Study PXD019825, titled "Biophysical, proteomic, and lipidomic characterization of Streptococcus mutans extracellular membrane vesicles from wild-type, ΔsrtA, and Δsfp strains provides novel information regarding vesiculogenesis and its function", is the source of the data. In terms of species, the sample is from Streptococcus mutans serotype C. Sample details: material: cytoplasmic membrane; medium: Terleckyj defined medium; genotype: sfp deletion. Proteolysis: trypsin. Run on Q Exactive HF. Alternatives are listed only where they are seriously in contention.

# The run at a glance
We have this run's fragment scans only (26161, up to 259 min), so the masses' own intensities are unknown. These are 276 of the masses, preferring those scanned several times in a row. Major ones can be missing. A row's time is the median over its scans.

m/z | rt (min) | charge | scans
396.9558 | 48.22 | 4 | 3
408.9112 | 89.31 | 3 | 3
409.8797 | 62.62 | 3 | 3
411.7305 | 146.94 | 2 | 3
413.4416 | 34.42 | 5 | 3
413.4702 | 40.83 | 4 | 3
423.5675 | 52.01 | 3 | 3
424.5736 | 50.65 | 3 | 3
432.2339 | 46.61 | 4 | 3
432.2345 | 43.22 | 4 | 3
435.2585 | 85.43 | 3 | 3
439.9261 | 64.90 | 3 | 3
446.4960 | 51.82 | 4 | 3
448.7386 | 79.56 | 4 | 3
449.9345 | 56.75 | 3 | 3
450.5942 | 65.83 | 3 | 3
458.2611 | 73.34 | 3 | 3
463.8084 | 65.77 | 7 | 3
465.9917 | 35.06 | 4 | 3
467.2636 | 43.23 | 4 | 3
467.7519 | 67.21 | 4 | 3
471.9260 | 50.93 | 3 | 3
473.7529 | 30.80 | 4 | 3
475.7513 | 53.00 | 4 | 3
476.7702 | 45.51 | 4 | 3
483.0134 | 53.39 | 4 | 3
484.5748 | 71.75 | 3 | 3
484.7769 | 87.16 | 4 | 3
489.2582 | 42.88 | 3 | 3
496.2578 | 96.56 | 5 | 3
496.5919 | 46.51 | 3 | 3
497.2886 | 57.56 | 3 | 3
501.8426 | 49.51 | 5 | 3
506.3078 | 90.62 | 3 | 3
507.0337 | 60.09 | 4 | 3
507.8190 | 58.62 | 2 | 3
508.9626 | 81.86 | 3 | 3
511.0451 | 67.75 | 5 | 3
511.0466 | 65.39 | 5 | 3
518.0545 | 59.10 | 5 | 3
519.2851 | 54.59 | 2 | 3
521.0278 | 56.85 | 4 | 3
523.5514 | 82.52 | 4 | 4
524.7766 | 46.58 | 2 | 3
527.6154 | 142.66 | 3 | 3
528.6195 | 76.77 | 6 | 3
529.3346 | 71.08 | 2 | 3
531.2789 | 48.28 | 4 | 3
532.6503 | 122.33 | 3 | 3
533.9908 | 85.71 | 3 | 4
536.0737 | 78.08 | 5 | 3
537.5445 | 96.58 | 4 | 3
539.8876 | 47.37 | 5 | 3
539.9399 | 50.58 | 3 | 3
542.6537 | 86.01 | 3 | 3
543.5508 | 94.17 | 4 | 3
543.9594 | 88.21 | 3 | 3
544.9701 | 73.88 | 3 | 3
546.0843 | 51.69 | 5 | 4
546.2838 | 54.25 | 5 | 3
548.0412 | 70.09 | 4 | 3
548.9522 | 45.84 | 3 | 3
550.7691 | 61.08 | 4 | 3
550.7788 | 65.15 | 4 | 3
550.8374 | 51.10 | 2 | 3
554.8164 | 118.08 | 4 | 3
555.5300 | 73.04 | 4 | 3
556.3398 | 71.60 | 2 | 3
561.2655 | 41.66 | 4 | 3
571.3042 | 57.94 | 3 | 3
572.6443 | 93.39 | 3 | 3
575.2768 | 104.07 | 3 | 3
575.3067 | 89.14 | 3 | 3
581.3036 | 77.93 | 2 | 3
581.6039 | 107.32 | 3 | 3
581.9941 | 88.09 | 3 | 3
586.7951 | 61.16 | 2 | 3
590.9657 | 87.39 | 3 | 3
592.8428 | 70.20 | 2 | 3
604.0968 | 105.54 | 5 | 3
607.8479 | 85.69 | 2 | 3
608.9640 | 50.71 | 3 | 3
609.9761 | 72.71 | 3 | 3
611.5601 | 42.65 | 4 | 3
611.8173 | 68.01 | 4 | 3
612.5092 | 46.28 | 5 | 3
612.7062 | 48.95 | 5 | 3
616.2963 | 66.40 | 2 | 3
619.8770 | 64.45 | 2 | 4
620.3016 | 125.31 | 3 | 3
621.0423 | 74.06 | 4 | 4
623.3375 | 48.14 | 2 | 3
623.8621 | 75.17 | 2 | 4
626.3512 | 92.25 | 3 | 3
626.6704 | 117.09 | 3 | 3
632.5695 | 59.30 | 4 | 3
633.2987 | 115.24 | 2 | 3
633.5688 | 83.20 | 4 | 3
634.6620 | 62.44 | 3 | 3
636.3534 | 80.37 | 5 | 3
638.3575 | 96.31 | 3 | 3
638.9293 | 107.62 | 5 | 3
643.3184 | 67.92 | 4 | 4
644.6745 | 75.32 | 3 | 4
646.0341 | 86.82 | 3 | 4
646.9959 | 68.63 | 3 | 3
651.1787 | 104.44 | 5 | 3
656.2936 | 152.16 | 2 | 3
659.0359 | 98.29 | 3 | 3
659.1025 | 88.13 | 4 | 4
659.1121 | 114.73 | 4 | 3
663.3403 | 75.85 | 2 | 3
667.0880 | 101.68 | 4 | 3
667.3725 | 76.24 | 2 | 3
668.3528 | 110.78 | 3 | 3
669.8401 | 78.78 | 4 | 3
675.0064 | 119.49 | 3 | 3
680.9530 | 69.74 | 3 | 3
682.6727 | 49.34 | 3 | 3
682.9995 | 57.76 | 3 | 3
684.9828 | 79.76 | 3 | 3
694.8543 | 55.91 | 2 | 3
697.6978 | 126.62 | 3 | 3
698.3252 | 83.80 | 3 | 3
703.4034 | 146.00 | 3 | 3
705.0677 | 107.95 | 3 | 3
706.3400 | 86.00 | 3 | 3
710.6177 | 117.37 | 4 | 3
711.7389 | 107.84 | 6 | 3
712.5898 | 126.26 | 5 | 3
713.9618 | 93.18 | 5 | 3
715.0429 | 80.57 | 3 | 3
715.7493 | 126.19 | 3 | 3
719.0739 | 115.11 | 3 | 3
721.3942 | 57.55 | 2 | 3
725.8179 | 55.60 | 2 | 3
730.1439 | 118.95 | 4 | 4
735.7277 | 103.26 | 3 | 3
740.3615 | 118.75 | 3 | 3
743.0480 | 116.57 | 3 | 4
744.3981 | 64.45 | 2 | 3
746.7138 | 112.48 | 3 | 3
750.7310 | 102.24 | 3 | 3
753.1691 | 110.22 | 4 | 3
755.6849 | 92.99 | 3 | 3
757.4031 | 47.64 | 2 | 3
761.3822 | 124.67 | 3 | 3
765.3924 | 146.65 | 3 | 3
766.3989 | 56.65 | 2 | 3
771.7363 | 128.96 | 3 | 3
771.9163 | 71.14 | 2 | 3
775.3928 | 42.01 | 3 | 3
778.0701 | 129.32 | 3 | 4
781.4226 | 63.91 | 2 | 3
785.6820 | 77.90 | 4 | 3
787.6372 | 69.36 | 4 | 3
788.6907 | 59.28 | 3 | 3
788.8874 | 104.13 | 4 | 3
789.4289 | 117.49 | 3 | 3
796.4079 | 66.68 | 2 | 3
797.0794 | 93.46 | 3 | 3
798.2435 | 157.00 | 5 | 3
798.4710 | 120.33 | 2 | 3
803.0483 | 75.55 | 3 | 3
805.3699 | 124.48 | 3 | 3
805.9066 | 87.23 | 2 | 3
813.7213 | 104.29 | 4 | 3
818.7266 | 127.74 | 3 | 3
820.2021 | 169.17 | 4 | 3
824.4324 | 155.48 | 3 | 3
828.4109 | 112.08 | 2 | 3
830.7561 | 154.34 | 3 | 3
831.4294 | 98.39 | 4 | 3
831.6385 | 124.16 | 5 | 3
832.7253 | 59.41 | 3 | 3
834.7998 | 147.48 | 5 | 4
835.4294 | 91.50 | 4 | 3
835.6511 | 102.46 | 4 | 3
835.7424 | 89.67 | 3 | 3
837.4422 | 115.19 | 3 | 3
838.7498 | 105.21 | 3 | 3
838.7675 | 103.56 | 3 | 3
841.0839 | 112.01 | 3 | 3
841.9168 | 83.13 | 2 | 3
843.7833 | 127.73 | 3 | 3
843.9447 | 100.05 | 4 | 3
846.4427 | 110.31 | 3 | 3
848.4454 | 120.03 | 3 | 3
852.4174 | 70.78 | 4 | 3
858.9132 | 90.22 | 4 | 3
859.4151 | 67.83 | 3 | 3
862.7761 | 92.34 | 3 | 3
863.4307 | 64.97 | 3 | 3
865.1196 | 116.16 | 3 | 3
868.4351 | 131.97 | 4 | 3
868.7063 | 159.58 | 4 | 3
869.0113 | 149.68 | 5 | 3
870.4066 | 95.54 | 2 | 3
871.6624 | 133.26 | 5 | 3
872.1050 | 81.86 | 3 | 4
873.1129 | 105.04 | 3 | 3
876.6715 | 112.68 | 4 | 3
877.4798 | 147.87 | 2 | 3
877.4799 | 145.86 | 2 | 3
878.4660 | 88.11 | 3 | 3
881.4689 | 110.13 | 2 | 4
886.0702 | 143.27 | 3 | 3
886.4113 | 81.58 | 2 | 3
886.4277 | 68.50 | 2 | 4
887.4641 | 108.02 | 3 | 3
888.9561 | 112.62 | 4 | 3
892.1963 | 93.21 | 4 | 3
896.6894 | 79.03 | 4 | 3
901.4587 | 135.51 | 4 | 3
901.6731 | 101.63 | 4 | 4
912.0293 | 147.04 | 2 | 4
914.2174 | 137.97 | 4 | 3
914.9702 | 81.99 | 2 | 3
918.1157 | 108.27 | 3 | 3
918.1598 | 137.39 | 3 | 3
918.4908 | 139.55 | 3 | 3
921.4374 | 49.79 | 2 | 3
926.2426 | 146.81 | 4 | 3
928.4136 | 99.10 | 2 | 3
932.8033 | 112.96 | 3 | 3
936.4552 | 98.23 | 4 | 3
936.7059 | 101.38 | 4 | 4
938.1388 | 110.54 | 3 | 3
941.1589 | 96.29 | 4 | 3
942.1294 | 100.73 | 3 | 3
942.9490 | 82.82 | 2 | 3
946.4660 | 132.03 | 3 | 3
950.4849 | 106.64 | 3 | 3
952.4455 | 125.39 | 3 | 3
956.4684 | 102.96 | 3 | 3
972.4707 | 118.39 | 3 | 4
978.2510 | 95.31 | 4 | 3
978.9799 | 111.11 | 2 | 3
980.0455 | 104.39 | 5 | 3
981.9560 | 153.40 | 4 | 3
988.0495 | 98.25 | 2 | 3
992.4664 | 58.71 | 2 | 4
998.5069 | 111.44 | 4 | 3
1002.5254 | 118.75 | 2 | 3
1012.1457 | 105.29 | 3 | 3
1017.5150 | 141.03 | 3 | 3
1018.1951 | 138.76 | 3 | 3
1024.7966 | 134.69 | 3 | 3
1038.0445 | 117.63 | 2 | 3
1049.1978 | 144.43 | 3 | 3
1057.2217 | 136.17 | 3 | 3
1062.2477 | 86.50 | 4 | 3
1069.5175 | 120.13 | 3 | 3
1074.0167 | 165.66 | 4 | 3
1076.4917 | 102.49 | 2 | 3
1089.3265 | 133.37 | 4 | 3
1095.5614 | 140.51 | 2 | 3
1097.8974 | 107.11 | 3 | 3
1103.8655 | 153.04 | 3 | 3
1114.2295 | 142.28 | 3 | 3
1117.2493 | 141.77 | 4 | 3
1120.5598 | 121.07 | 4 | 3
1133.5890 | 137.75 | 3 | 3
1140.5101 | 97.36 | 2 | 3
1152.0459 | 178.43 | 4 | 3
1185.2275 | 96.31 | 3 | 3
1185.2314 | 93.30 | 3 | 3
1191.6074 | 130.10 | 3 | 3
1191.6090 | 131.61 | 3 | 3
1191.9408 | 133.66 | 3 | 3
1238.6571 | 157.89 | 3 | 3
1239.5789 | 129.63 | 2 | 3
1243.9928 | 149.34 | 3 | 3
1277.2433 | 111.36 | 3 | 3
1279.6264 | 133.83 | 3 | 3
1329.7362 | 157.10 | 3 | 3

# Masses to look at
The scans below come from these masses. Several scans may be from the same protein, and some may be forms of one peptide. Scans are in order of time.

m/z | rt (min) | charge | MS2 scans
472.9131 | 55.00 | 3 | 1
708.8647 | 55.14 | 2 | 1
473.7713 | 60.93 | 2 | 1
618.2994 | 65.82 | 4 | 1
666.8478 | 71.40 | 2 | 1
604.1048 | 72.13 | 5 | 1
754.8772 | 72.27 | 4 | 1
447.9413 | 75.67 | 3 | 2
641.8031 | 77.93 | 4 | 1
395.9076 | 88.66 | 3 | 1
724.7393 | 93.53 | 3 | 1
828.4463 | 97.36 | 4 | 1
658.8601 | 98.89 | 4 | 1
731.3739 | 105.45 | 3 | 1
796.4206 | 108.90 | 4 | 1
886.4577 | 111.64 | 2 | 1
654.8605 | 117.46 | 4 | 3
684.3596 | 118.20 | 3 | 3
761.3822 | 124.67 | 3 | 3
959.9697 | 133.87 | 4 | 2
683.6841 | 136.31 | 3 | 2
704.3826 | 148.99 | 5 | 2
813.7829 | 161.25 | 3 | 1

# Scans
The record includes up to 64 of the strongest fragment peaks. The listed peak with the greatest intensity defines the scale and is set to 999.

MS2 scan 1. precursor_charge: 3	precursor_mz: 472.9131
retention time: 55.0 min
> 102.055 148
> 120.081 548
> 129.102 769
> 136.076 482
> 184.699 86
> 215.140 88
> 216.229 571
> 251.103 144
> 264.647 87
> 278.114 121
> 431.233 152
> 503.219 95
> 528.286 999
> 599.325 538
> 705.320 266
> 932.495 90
Leading candidate: YNIENALAPQQR
Confidence in the match: 90%
Close rivals: none in contention
From: DUF1129 domain-containing protein (IGS65_009185, A0AAX1K249)
Fragment assignments: {"528.286": "y4", "599.325": "y5", "136.076": "imm Y", "705.320": "b6", "431.233": "y3", "102.055": "imm E", "278.114": "b2", "503.219": "b4-NH3", "264.647": "y4²⁺"}

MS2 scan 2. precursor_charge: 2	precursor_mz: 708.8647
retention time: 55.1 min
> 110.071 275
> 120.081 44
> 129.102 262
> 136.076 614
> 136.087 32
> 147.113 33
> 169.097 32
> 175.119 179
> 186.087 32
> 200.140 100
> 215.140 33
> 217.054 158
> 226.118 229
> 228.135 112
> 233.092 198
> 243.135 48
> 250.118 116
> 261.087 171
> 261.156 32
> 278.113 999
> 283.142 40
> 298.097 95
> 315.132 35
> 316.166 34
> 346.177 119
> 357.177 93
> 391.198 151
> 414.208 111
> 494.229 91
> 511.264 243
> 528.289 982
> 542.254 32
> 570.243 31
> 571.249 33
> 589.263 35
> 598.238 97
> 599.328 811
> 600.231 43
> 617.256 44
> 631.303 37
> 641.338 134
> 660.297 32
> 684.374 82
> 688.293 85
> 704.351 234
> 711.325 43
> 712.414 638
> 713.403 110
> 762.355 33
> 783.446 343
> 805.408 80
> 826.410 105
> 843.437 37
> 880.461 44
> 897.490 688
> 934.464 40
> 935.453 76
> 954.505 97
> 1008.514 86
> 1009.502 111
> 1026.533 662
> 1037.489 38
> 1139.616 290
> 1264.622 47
Same neutral mass as scan 1, in a different charge state and at about the same time. Shared peaks include scan 1's b2, y4 and y5.
Leading candidate: YNIENALAPQQR
Confidence in the match: 99%
Close rivals: none in contention
From: DUF1129 domain-containing protein (IGS65_009185, A0AAX1K249)
Fragment assignments: {"278.113": "b2", "528.289": "y4", "599.328": "y5", "897.490": "y8", "1026.533": "y9", "712.414": "y6", "136.076": "imm Y", "783.446": "y7", "1139.616": "y10", "511.264": "y4-NH3", "226.118": "internal PQ", "175.119": "y1", "261.087": "b2-NH3", "391.198": "b3", "250.118": "a2", "228.135": "internal NI", "1009.502": "y9-NH3", "414.208": "y3-NH3", "200.140": "internal NI-CO", "357.177": "internal NIE", "1008.514": "y9-H2O", "688.293": "b6-NH3", "243.135": "internal IE", "880.461": "y8-NH3", "617.256": "b5-NH3", "315.132": "internal ENA", "215.140": "internal IE-CO", "186.087": "internal NA", "169.097": "internal AP"}

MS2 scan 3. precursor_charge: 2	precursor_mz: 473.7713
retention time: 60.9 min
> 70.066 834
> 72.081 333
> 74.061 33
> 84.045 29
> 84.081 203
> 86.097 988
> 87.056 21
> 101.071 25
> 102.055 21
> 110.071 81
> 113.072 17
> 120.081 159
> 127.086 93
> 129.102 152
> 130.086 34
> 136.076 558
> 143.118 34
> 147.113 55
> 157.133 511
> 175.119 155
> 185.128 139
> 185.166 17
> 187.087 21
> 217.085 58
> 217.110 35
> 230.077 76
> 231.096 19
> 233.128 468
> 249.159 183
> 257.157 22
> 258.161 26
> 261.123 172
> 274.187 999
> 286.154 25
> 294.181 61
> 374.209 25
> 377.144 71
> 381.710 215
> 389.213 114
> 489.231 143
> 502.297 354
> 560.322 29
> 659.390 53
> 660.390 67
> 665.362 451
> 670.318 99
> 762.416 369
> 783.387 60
Leading candidate: ALPYLDVR
Confidence in the match: 99%
Close rivals: none in contention
From: Dienelactone hydrolase family protein (IGS65_000375, A0AAX1K3P4)
Fragment assignments: {"274.187": "y2", "86.097": "imm L/I", "70.066": "imm P", "136.076": "imm Y", "157.133": "a2", "233.128": "internal PY-CO", "665.362": "y5", "762.416": "y6", "502.297": "y4", "72.081": "imm V", "381.710": "y6²⁺", "261.123": "internal PY", "175.119": "y1", "489.231": "internal PYLD", "185.128": "b2", "389.213": "y3", "374.209": "internal LPY", "257.157": "y2-NH3"}

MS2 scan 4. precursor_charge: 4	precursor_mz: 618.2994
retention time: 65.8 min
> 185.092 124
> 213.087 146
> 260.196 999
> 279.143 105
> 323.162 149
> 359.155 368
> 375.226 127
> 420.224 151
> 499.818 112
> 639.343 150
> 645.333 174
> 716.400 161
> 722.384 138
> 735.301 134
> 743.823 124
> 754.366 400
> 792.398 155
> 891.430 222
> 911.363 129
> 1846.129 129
Leading candidate: SGKFPQFVEPDPSYHDISYTR
Confidence in the match: 90%
Close rivals: none in contention
From: O-acetylhomoserine sulfhydrylase (cysD, Q8DTY7)
Fragment assignments: {"754.366": "y6", "891.430": "y7", "645.333": "b6", "792.398": "b7", "420.224": "b4", "639.343": "y5"}

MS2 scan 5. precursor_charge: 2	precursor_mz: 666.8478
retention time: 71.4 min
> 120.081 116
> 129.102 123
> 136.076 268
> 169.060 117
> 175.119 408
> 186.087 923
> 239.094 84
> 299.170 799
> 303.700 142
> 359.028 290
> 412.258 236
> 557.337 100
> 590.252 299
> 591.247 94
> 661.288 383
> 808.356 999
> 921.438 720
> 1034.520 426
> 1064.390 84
Leading candidate: ANILIFAGENDR
Confidence in the match: 99%
Close rivals: none in contention
From: Dienelactone hydrolase family protein (IGS65_000375, A0AAX1K3P4)
Fragment assignments: {"808.356": "y7", "186.087": "b2", "299.170": "b3", "921.438": "y8", "1034.520": "y9", "175.119": "y1", "661.288": "y6", "590.252": "y5", "412.258": "b4", "169.060": "b2-NH3", "120.081": "imm F"}

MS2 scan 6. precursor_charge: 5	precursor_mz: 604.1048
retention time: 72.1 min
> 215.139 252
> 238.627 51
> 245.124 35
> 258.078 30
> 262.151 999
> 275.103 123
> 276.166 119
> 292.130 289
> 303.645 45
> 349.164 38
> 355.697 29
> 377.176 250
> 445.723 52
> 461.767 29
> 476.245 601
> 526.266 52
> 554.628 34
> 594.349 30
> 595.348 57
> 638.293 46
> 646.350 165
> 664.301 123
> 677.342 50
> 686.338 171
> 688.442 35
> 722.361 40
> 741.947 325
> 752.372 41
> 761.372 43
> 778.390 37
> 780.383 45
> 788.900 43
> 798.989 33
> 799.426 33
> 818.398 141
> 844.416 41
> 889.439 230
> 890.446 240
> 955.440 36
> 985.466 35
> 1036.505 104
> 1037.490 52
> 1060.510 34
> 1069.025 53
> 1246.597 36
Leading candidate: YQPNHTQVTIYKEAGHLFAGDGIVDSR
Confidence in the match: 90%
Close rivals: none in contention
From: Dienelactone hydrolase family protein (IGS65_000375, A0AAX1K3P4)
Fragment assignments: {"262.151": "y2", "476.245": "y4", "292.130": "b2", "215.139": "internal TI", "377.176": "y3", "890.446": "y9 iso1", "889.439": "y9", "646.350": "y6", "818.398": "y8", "275.103": "b2-NH3", "1036.505": "y10", "238.627": "y4²⁺", "761.372": "y7", "349.164": "internal PNH", "245.124": "y2-NH3"}

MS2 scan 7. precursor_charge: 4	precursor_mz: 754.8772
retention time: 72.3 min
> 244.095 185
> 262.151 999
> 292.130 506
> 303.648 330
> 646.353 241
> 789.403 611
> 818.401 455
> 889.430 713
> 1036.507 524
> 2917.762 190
The same neutral mass as scan 6, at another charge and at about the same time. The peaks in common include that scan's b2, y2, y6, y8, y9 and y10.
Leading candidate: YQPNHTQVTIYKEAGHLFAGDGIVDSR
Confidence in the match: 60%
Close rivals: something unlisted (40%)
From: Dienelactone hydrolase family protein (IGS65_000375, A0AAX1K3P4), if the peptide is right
Fragment assignments: {"262.151": "y2", "889.430": "y9", "1036.507": "y10", "292.130": "b2", "818.401": "y8", "646.353": "y6", "244.095": "internal AGD"}

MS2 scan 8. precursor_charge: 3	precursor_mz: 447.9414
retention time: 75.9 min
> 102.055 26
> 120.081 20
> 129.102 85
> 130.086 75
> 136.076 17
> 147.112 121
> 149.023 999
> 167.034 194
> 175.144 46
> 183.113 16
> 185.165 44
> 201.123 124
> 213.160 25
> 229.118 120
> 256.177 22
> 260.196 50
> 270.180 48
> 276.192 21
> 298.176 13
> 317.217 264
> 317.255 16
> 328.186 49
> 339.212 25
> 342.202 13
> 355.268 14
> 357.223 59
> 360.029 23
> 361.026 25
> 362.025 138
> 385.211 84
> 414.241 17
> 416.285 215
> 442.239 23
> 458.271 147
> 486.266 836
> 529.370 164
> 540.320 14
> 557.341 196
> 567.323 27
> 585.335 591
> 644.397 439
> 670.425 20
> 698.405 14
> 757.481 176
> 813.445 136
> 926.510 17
Leading candidate: RVTEVLDLVGLK
Confidence in the match: 99%
Close rivals: none in contention
From: Cell division ATP-binding protein FtsE (ftsE, A0AAX1K3Y1)
Fragment assignments: {"486.266": "b4", "585.335": "b5", "644.397": "y6", "317.217": "y3", "416.285": "y4", "557.341": "a5", "757.481": "y7", "529.370": "y5", "458.271": "a4", "813.445": "b7", "201.123": "internal VT", "147.112": "y1", "229.118": "internal EV", "129.102": "y1-H2O", "385.211": "internal DLVG", "130.086": "y1-NH3", "357.223": "b3", "260.196": "y2", "328.186": "internal VLD", "270.180": "internal LVG", "185.165": "internal VL-CO", "567.323": "b5-H2O", "102.055": "imm E", "213.160": "internal VL", "339.212": "b3-H2O", "256.177": "b2", "120.081": "b2-NH3²⁺", "183.113": "internal VT-H2O", "342.202": "internal EVL"}

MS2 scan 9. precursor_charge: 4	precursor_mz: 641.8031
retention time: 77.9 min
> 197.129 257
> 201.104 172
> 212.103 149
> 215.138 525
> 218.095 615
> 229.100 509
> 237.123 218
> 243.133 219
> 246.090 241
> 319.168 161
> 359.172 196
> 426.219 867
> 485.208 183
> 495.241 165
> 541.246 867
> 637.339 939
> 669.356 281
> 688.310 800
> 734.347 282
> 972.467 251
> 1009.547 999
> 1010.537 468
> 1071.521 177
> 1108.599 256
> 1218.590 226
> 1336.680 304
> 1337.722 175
Leading candidate: not identified

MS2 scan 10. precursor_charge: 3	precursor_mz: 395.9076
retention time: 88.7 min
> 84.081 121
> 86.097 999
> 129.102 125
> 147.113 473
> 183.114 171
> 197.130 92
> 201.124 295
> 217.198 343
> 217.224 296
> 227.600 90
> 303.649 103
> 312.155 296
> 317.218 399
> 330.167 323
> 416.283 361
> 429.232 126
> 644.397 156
Against scan 8, the neutral mass is about 156.10 Da lighter. Recurring here: that scan's y1, y3, y4 and y6. Shifted by that mass: scan 8's b3 to 201.124 (b2 here), b4 to 330.167 (b3 here), b5 to 429.232 (b4 here).
Leading candidate: VTEVLDLVGLK
Confidence in the match: 99%
Close rivals: none in contention
From: Cell division ATP-binding protein FtsE (ftsE, A0AAX1K3Y1)
Fragment assignments: {"86.097": "imm L/I", "147.113": "y1", "317.218": "y3", "416.283": "y4", "330.167": "b3", "312.155": "b3-H2O", "201.124": "b2", "183.114": "b2-H2O", "644.397": "y6", "429.232": "b4", "129.102": "y1-H2O", "84.081": "imm K-NH3"}

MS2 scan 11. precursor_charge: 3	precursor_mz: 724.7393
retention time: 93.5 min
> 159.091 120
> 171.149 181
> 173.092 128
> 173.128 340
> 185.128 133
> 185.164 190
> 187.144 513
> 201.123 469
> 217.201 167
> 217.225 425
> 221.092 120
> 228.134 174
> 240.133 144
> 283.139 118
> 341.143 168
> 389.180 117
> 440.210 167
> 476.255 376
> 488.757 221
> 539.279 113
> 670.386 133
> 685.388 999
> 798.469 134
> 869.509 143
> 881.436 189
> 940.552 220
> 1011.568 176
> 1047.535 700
Leading candidate: TNVKVTFEGALAAALPENVVK isolated at M+1
Confidence in the match: 90%
Close rivals: none in contention
From: 2,3,4,5-tetrahydropyridine-2,6-dicarboxylate N-acetyltransferase (dapH, Q8DVY7)
Fragment assignments: {"685.388": "y6", "1047.535": "b10", "201.123": "internal VT", "173.128": "y3²⁺", "488.757": "b9²⁺", "940.552": "y9", "1011.568": "y10", "341.143": "internal PEN", "440.210": "internal PENV", "869.509": "y8", "798.469": "y7", "185.128": "internal AL", "539.279": "internal PENVV"}

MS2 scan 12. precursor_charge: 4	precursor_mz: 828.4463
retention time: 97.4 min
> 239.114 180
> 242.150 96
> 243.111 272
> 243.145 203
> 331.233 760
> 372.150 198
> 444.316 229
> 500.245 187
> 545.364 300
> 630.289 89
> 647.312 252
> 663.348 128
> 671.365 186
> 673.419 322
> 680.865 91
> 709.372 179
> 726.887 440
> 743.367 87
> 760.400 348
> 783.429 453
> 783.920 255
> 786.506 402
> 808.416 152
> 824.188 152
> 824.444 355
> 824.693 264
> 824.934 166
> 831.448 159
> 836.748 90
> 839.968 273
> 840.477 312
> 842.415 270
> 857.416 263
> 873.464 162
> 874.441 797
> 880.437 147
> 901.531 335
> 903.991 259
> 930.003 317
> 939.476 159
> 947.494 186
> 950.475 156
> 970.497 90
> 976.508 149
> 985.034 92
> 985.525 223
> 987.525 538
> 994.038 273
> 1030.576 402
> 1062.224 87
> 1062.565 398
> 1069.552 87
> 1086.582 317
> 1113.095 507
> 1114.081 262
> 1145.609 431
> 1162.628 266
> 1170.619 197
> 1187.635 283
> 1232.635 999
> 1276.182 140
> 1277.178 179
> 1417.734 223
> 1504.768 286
Leading candidate: KNQEFINIVTHQLLQSGKSDEDIQTILAK
Confidence in the match: 99%
Close rivals: none in contention
From: DUF1129 domain-containing protein (IGS65_009185, A0AAX1K249)
Fragment assignments: {"1232.635": "y11", "874.441": "b7", "331.233": "y3", "987.525": "b8", "1113.095": "y20²⁺", "783.429": "b13²⁺", "726.887": "b12²⁺", "1145.609": "y10", "786.506": "y7", "1030.576": "y9", "1062.565": "y19²⁺", "824.444": "p-NH3⁴⁺ iso1", "760.400": "b6", "901.531": "y8", "673.419": "y6", "930.003": "y17²⁺", "1086.582": "b9", "840.477": "b14²⁺ iso1", "545.364": "y5", "1504.768": "y14", "1187.635": "b10", "839.968": "b14²⁺", "994.038": "y18²⁺", "842.415": "b22³⁺", "1162.628": "y21²⁺", "824.693": "p-NH3⁴⁺ iso2", "857.416": "b7-NH3", "903.991": "b15²⁺", "647.312": "b5", "444.316": "y4", "1417.734": "y13", "985.525": "y18-NH3²⁺", "243.145": "b2", "372.150": "internal NQE", "1170.619": "b10-NH3", "500.245": "b4", "947.494": "b16²⁺", "239.114": "internal TH", "709.372": "y13²⁺", "873.464": "y16²⁺", "831.448": "b14-NH3²⁺", "824.188": "p-NH3⁴⁺", "808.416": "y15-NH3²⁺", "1276.182": "y23²⁺", "242.150": "internal QL", "985.034": "y18-H2O²⁺", "680.865": "y12²⁺", "970.497": "b8-NH3", "630.289": "b5-NH3", "743.367": "b6-NH3", "1069.552": "b9-NH3"}

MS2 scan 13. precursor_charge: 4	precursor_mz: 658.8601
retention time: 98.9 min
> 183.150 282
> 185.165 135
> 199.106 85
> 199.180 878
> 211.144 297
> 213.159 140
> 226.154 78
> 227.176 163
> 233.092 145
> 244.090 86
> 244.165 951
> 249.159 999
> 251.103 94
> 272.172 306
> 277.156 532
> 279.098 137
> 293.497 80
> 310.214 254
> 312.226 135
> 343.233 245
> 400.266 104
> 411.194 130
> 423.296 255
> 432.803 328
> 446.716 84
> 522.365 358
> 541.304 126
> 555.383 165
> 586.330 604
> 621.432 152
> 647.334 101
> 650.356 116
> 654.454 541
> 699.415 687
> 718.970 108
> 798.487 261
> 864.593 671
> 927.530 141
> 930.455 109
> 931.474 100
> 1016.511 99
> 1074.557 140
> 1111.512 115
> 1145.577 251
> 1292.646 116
Leading candidate: LLPNKTVFENIAFAM(ox)EVIGEKPR
Confidence in the match: 90%
Close rivals: none in contention
From: Cell division ATP-binding protein FtsE (ftsE, A0AAX1K3Y1)
Fragment assignments: {"199.180": "a2", "699.415": "y6", "586.330": "y5", "272.172": "y2", "798.487": "y7", "1145.577": "y10", "227.176": "b2", "927.530": "y8", "1074.557": "y9", "1292.646": "y11", "400.266": "y3"}
Probably co-isolated: YLYSNPTASNPLVLVVPK, 3+, precursor 659.04. Ions: y2 244.165, b2 277.156, y3 343.233, y5 555.383, y6 654.454, y8 864.593, b10 1111.512

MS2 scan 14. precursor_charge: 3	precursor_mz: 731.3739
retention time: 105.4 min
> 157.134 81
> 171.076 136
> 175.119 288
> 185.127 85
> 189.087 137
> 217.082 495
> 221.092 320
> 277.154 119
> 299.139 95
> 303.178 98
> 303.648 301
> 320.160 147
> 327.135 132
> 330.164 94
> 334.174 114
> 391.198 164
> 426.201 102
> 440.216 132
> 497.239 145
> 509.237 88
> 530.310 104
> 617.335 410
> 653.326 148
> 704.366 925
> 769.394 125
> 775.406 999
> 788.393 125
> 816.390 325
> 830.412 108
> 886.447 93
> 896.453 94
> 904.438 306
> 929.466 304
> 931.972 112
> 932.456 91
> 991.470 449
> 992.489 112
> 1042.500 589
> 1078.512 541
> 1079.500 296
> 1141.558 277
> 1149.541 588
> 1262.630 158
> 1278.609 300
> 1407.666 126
Leading candidate: TDIAGLTIEHVTGDYLNGFR
Confidence in the match: 90%
Close rivals: none in contention
From: Dienelactone hydrolase family protein (IGS65_000375, A0AAX1K3P4)
Fragment assignments: {"1042.500": "y9", "217.082": "b2", "617.335": "b12-H2O²⁺", "1278.609": "y11", "175.119": "y1", "1141.558": "y10", "189.087": "a2", "440.216": "b5-H2O", "1407.666": "y12", "769.394": "y6", "931.972": "y17²⁺", "896.453": "y16²⁺", "330.164": "b3"}
Probably co-isolated: YGVAVYYIIASSEASSNLQR, 3+, precursor 731.04. Ions: b2 221.092, y2 303.178, b3 320.160, b4 391.198, b6 653.326, y6 704.366, y7 775.406, b7 816.390, y10 1078.512, y11 1149.541, y12 1262.630

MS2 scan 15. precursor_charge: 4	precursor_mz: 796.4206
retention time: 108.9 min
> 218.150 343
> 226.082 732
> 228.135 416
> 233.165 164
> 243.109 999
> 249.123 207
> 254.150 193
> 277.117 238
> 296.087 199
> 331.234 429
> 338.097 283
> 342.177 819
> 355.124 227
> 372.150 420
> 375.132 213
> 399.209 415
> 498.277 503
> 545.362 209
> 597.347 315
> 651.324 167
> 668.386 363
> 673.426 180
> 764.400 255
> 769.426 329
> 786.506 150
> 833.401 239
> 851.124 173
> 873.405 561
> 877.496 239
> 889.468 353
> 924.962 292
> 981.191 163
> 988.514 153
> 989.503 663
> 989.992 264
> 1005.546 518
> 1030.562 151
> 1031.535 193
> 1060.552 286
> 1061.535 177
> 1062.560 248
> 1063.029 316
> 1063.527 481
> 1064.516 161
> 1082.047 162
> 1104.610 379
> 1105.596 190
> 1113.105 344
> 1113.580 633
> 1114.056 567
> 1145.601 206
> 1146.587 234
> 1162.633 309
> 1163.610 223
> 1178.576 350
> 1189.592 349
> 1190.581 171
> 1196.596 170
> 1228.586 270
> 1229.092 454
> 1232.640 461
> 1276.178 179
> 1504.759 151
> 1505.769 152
Compared with scan 12, this peptide measures about 128.10 Da lighter. Shared peaks include scan 12's y9, y10, y11, y14, y19²⁺, y20²⁺, y21²⁺ and y23²⁺. Moved by the same mass: scan 12's b4 to 372.150 (b3 here).
Leading candidate: NQEFINIVTHQLLQSGKSDEDIQTILAK
Confidence in the match: 99%
Close rivals: none in contention
From: DUF1129 domain-containing protein (IGS65_009185, A0AAX1K249)
Fragment assignments: {"243.109": "b2", "226.082": "b2-NH3", "1232.640": "y11", "331.234": "y3", "372.150": "b3", "1178.576": "b10-H2O", "1113.105": "y20²⁺", "218.150": "y2", "1162.633": "y21²⁺", "1062.560": "y19²⁺", "355.124": "b3-NH3", "545.362": "y5", "1145.601": "y10", "673.426": "y6", "1276.178": "y23²⁺", "851.124": "y23³⁺", "1190.581": "b21-NH3²⁺", "1196.596": "b10", "1505.769": "y14 iso1", "1030.562": "y9", "1504.759": "y14", "786.506": "y7"}
Probably co-isolated: VNQIGTLTETFEAIEM(ox)AKEAGYTAVVSHR, 4+, precursor 796.15. Ions: b3 342.177, y3 399.209, y4 498.277, y5 597.347, y6 668.386, y7 769.426, y10 1060.552, y11 1189.592

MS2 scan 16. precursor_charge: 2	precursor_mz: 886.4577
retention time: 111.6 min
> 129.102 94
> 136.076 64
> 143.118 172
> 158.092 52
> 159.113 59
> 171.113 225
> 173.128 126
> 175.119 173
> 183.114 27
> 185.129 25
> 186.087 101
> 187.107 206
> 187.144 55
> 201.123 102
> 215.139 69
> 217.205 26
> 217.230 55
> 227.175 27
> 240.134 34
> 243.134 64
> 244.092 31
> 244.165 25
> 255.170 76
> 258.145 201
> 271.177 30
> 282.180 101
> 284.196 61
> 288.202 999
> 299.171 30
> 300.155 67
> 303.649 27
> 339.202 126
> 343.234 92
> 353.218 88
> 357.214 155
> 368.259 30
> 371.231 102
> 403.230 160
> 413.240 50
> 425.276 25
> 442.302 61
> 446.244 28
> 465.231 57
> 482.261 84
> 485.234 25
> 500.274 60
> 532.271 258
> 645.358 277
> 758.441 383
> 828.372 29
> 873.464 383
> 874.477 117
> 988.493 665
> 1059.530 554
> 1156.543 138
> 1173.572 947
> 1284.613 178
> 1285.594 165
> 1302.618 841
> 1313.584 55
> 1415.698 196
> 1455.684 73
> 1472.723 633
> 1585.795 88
Leading candidate: VSIGLENADDLIEDLR
Confidence in the match: 99%
Close rivals: none in contention
From: O-acetylhomoserine sulfhydrylase (cysD, Q8DTY7)
Fragment assignments: {"288.202": "y2", "1173.572": "y10", "1302.618": "y11", "988.493": "y8", "1472.723": "y13", "1059.530": "y9", "758.441": "y6", "873.464": "y7", "645.358": "y5", "532.271": "y4", "171.113": "internal IG", "187.107": "b2", "258.145": "internal SIG", "1415.698": "y12", "1284.613": "y11-H2O", "175.119": "y1", "143.118": "internal IG-CO", "1285.594": "y11-NH3", "403.230": "y3", "357.214": "b4", "1156.543": "y10-NH3", "339.202": "b4-H2O", "173.128": "internal SI-CO", "201.123": "internal SI", "371.231": "internal SIGL", "186.087": "internal NA", "282.180": "b3-H2O", "1585.795": "y14", "1455.684": "y13-NH3", "215.139": "internal LE-CO", "300.155": "internal GLE", "243.134": "internal LE", "284.196": "internal IGL", "159.113": "a2", "158.092": "y1-NH3", "413.240": "internal IGLE", "240.134": "internal SIG-H2O", "244.092": "internal EN", "271.177": "y2-NH3", "227.175": "internal LI", "183.114": "internal SI-H2O"}

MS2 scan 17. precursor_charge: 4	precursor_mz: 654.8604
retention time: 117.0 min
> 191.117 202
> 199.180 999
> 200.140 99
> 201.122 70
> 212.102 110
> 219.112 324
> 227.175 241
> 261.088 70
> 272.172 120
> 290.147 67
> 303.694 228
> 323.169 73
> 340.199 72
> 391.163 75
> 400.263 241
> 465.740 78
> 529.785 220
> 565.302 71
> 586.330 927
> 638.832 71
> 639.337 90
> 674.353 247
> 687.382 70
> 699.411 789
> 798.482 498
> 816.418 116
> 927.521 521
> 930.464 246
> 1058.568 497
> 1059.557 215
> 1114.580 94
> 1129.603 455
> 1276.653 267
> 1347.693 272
Relative to scan 13, this peptide measures about 16.00 Da lighter. The peaks in common include that scan's b2, y2, y3, y5, y6, y7 and y8. Shifted by that mass: scan 13's y9 to 1058.568, y10 to 1129.603, y11 to 1276.653.
Leading candidate: LLPNKTVFENIAFAMEVIGEKPR
Confidence in the match: 99%
Close rivals: none in contention
From: Cell division ATP-binding protein FtsE (ftsE, A0AAX1K3Y1)
Fragment assignments: {"199.180": "a2", "586.330": "y5", "699.411": "y6", "927.521": "y8", "798.482": "y7", "1058.568": "y9", "1129.603": "y10", "219.112": "internal AF", "1347.693": "y12", "1276.653": "y11", "674.353": "y12²⁺", "227.175": "b2", "400.263": "y3", "529.785": "y9²⁺", "191.117": "internal AF-CO", "272.172": "y2", "212.102": "internal PN", "639.337": "y11²⁺ iso1", "391.163": "internal FEN", "340.199": "internal PNK", "638.832": "y11²⁺", "565.302": "y10²⁺", "687.382": "internal PNKTVF", "201.122": "internal TV", "261.088": "internal ME", "290.147": "internal AFA"}

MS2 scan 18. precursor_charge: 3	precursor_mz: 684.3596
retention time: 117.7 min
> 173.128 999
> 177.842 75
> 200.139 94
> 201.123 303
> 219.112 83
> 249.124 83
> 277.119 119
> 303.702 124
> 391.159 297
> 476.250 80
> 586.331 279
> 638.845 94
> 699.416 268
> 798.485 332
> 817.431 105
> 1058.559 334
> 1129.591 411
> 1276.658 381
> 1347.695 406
Relative to scan 17, the neutral mass is about 565.36 Da lighter. Recurring here: that scan's y5, y6, y7, y9, y10, y11, y11²⁺ and y12.
Leading candidate: TVFENIAFAMEVIGEKPR
Confidence in the match: 90%
Close rivals: none in contention
From: Cell division ATP-binding protein FtsE (ftsE, A0AAX1K3Y1)
Fragment assignments: {"173.128": "a2", "1129.591": "y10", "1347.695": "y12", "1276.658": "y11", "1058.559": "y9", "798.485": "y7", "201.123": "b2", "391.159": "internal FEN", "586.331": "y5", "699.416": "y6", "277.119": "internal FE", "638.845": "y11²⁺", "219.112": "internal AF", "249.124": "internal FE-CO"}

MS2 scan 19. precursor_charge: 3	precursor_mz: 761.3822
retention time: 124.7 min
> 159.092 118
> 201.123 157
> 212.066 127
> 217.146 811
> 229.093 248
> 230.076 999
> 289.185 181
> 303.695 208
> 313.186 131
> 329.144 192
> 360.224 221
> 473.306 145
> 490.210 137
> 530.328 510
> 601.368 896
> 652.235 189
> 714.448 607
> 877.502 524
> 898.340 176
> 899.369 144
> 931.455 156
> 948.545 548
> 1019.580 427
Leading candidate: no reliable match

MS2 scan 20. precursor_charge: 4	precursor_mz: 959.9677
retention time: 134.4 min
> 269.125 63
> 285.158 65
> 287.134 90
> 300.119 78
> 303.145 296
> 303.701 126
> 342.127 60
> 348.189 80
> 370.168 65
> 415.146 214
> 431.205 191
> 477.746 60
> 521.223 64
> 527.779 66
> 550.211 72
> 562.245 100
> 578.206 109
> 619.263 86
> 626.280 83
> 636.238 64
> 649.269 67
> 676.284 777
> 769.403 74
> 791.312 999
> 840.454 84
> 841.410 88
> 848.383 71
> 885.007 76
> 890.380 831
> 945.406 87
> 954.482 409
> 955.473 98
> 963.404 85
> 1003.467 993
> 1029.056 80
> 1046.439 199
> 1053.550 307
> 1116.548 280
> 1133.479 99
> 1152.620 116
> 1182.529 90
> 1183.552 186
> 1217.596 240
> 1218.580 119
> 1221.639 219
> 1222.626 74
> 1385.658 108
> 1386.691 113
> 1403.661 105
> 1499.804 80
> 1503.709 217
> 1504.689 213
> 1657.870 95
Leading candidate: LSKPEDVANVVSFLASPDSDYVTGQTILVDGGMQFH
Confidence in the match: 90%
Close rivals: none in contention
From: diacetyl reductase [(S)-acetoin forming] (IGS65_001740, A0AAX1K4C2)
Fragment assignments: {"791.312": "y7", "1003.467": "y9", "890.380": "y8", "676.284": "y6", "954.482": "b9", "1053.550": "b10", "303.145": "y2", "1116.548": "y10", "1217.596": "y11", "1221.639": "b12-H2O", "1503.709": "y14", "415.146": "internal PDSD", "431.205": "y3", "1152.620": "b11", "578.206": "internal PDSDY", "1385.658": "y13-NH3", "562.245": "y4", "955.473": "p-H2O⁴⁺", "1657.870": "b16", "287.134": "internal TGQ", "619.263": "y5", "840.454": "b8", "626.280": "internal PEDVAN", "1499.804": "b14", "348.189": "internal SFL", "300.119": "internal SPD", "1222.626": "b12-NH3", "769.403": "b7", "269.125": "internal TGQ-H2O", "477.746": "b9²⁺", "342.127": "internal PED"}

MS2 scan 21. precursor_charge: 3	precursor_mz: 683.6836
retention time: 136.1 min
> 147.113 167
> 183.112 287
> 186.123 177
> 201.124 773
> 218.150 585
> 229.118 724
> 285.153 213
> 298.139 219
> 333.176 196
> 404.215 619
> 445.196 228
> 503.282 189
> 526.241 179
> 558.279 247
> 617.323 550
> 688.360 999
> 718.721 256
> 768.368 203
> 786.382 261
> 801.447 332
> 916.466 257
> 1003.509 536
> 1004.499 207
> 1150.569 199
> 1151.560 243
Leading candidate: EVIDSLEIFSDLANVADAK
Confidence in the match: 99%
Close rivals: none in contention
From: O-acetylhomoserine sulfhydrylase (cysD, Q8DTY7)
Fragment assignments: {"688.360": "y7", "201.124": "a2", "229.118": "b2", "404.215": "y4", "218.150": "y2", "617.323": "y6", "1003.509": "y10", "801.447": "y8", "786.382": "b7", "916.466": "y9", "285.153": "internal ANV", "768.368": "b7-H2O", "1150.569": "y11", "333.176": "y3", "503.282": "y5", "147.113": "y1"}

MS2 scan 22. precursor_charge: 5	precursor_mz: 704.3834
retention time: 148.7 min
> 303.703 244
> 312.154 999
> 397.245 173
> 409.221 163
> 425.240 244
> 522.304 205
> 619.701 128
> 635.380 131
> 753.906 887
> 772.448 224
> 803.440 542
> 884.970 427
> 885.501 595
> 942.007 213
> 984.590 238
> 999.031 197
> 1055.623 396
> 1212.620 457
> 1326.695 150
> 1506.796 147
Leading candidate: not identified

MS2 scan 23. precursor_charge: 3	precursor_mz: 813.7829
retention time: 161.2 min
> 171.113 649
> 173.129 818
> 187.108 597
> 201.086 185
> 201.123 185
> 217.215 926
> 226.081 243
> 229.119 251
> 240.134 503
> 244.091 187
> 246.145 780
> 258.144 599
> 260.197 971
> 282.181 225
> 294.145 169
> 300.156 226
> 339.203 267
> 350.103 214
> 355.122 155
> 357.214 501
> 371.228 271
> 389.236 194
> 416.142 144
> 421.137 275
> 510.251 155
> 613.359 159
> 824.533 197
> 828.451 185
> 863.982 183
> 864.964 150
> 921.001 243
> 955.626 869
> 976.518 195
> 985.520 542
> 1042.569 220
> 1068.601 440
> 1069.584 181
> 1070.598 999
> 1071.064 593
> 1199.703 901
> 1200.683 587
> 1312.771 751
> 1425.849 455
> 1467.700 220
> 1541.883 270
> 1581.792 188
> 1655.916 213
Compared with scan 16, this peptide measures about 667.43 Da heavier. The peaks in common include scan 16's b2 and b4. Shifted by that mass: scan 16's y2 to 955.626 (y8 here), y4 to 1199.703 (y10 here), y5 to 1312.771 (y11 here), y6 to 1425.849 (y12 here), y8 to 1655.916 (y14 here).
Leading candidate: VSIGLENADDLIEDLRLALEKI
Confidence in the match: 99%
Close rivals: none in contention
From: O-acetylhomoserine sulfhydrylase (cysD, Q8DTY7)
Fragment assignments: {"1070.598": "y19²⁺", "260.197": "y2", "1199.703": "y10", "955.626": "y8", "173.129": "internal SI-CO", "1312.771": "y11", "171.113": "internal IG", "258.144": "internal EK", "187.108": "b2", "985.520": "y17²⁺", "240.134": "internal EK-H2O", "357.214": "b4", "1425.849": "y12", "371.228": "y3-H2O", "339.203": "b4-H2O", "229.119": "internal DL", "921.001": "y16²⁺", "226.081": "internal EN-H2O", "300.156": "internal GLE", "282.181": "b3-H2O", "1467.700": "b14-NH3", "1655.916": "y14", "824.533": "y7-H2O", "976.518": "y17-H2O²⁺", "389.236": "y3", "244.091": "internal EN", "201.123": "internal SI", "828.451": "y14²⁺", "863.982": "y15²⁺", "416.142": "internal NADD"}

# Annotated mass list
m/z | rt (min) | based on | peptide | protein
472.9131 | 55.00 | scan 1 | YNIENALAPQQR | DUF1129 domain-containing protein (A0AAX1K249)
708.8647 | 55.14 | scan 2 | YNIENALAPQQR | DUF1129 domain-containing protein (A0AAX1K249)
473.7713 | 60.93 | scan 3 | ALPYLDVR | Dienelactone hydrolase family protein (A0AAX1K3P4)
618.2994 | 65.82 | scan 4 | SGKFPQFVEPDPSYHDISYTR | cysD
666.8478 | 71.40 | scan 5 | ANILIFAGENDR | Dienelactone hydrolase family protein (A0AAX1K3P4)
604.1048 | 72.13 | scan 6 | YQPNHTQVTIYKEAGHLFAGDGIVDSR | Dienelactone hydrolase family protein (A0AAX1K3P4)
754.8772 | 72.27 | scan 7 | YQPNHTQVTIYKEAGHLFAGDGIVDSR (uncertain) | Dienelactone hydrolase family protein (A0AAX1K3P4), if the peptide is right
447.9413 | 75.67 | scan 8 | RVTEVLDLVGLK | ftsE
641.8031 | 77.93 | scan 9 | unknown | -
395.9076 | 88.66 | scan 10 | VTEVLDLVGLK | ftsE
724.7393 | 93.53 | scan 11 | TNVKVTFEGALAAALPENVVK isolated at M+1 | dapH
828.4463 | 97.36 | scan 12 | KNQEFINIVTHQLLQSGKSDEDIQTILAK | DUF1129 domain-containing protein (A0AAX1K249)
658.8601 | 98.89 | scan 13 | LLPNKTVFENIAFAM(ox)EVIGEKPR | ftsE
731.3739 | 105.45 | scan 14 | TDIAGLTIEHVTGDYLNGFR | Dienelactone hydrolase family protein (A0AAX1K3P4)
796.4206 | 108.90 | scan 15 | NQEFINIVTHQLLQSGKSDEDIQTILAK | DUF1129 domain-containing protein (A0AAX1K249)
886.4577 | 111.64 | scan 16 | VSIGLENADDLIEDLR | cysD
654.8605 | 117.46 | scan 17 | LLPNKTVFENIAFAMEVIGEKPR | ftsE
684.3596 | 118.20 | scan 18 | TVFENIAFAMEVIGEKPR | ftsE
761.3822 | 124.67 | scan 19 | unknown | -
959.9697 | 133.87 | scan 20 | LSKPEDVANVVSFLASPDSDYVTGQTILVDGGMQFH | diacetyl reductase [(S)-acetoin forming] (A0AAX1K4C2)
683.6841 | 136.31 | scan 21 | EVIDSLEIFSDLANVADAK | cysD
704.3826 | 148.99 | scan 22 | unknown | -
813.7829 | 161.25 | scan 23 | VSIGLENADDLIEDLRLALEKI | cysD

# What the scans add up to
- Scans 1, 2, 12 and 15: 3 peptides of DUF1129 domain-containing protein (IGS65_009185, A0AAX1K249). These scans cover residues 9-37 and 208-219 of its 220 residues.
- Scans 3, 5, 6 and 14: 4 peptides of Dienelactone hydrolase family protein (IGS65_000375, A0AAX1K3P4). These scans cover residues 54-73, 203-210, 255-266 and 280-306 of its 339 residues. Scan 7 may belong here too.
- Scans 4, 16, 21 and 23: 4 peptides of O-acetylhomoserine sulfhydrylase (cysD, Q8DTY7). These scans cover residues 243-263, 367-385 and 416-437 of its 437 residues.
- Scans 8, 10, 13, 17 and 18: 4 peptides of Cell division ATP-binding protein FtsE (ftsE, A0AAX1K3Y1). These scans cover residues 92-114 and 119-130 of its 230 residues.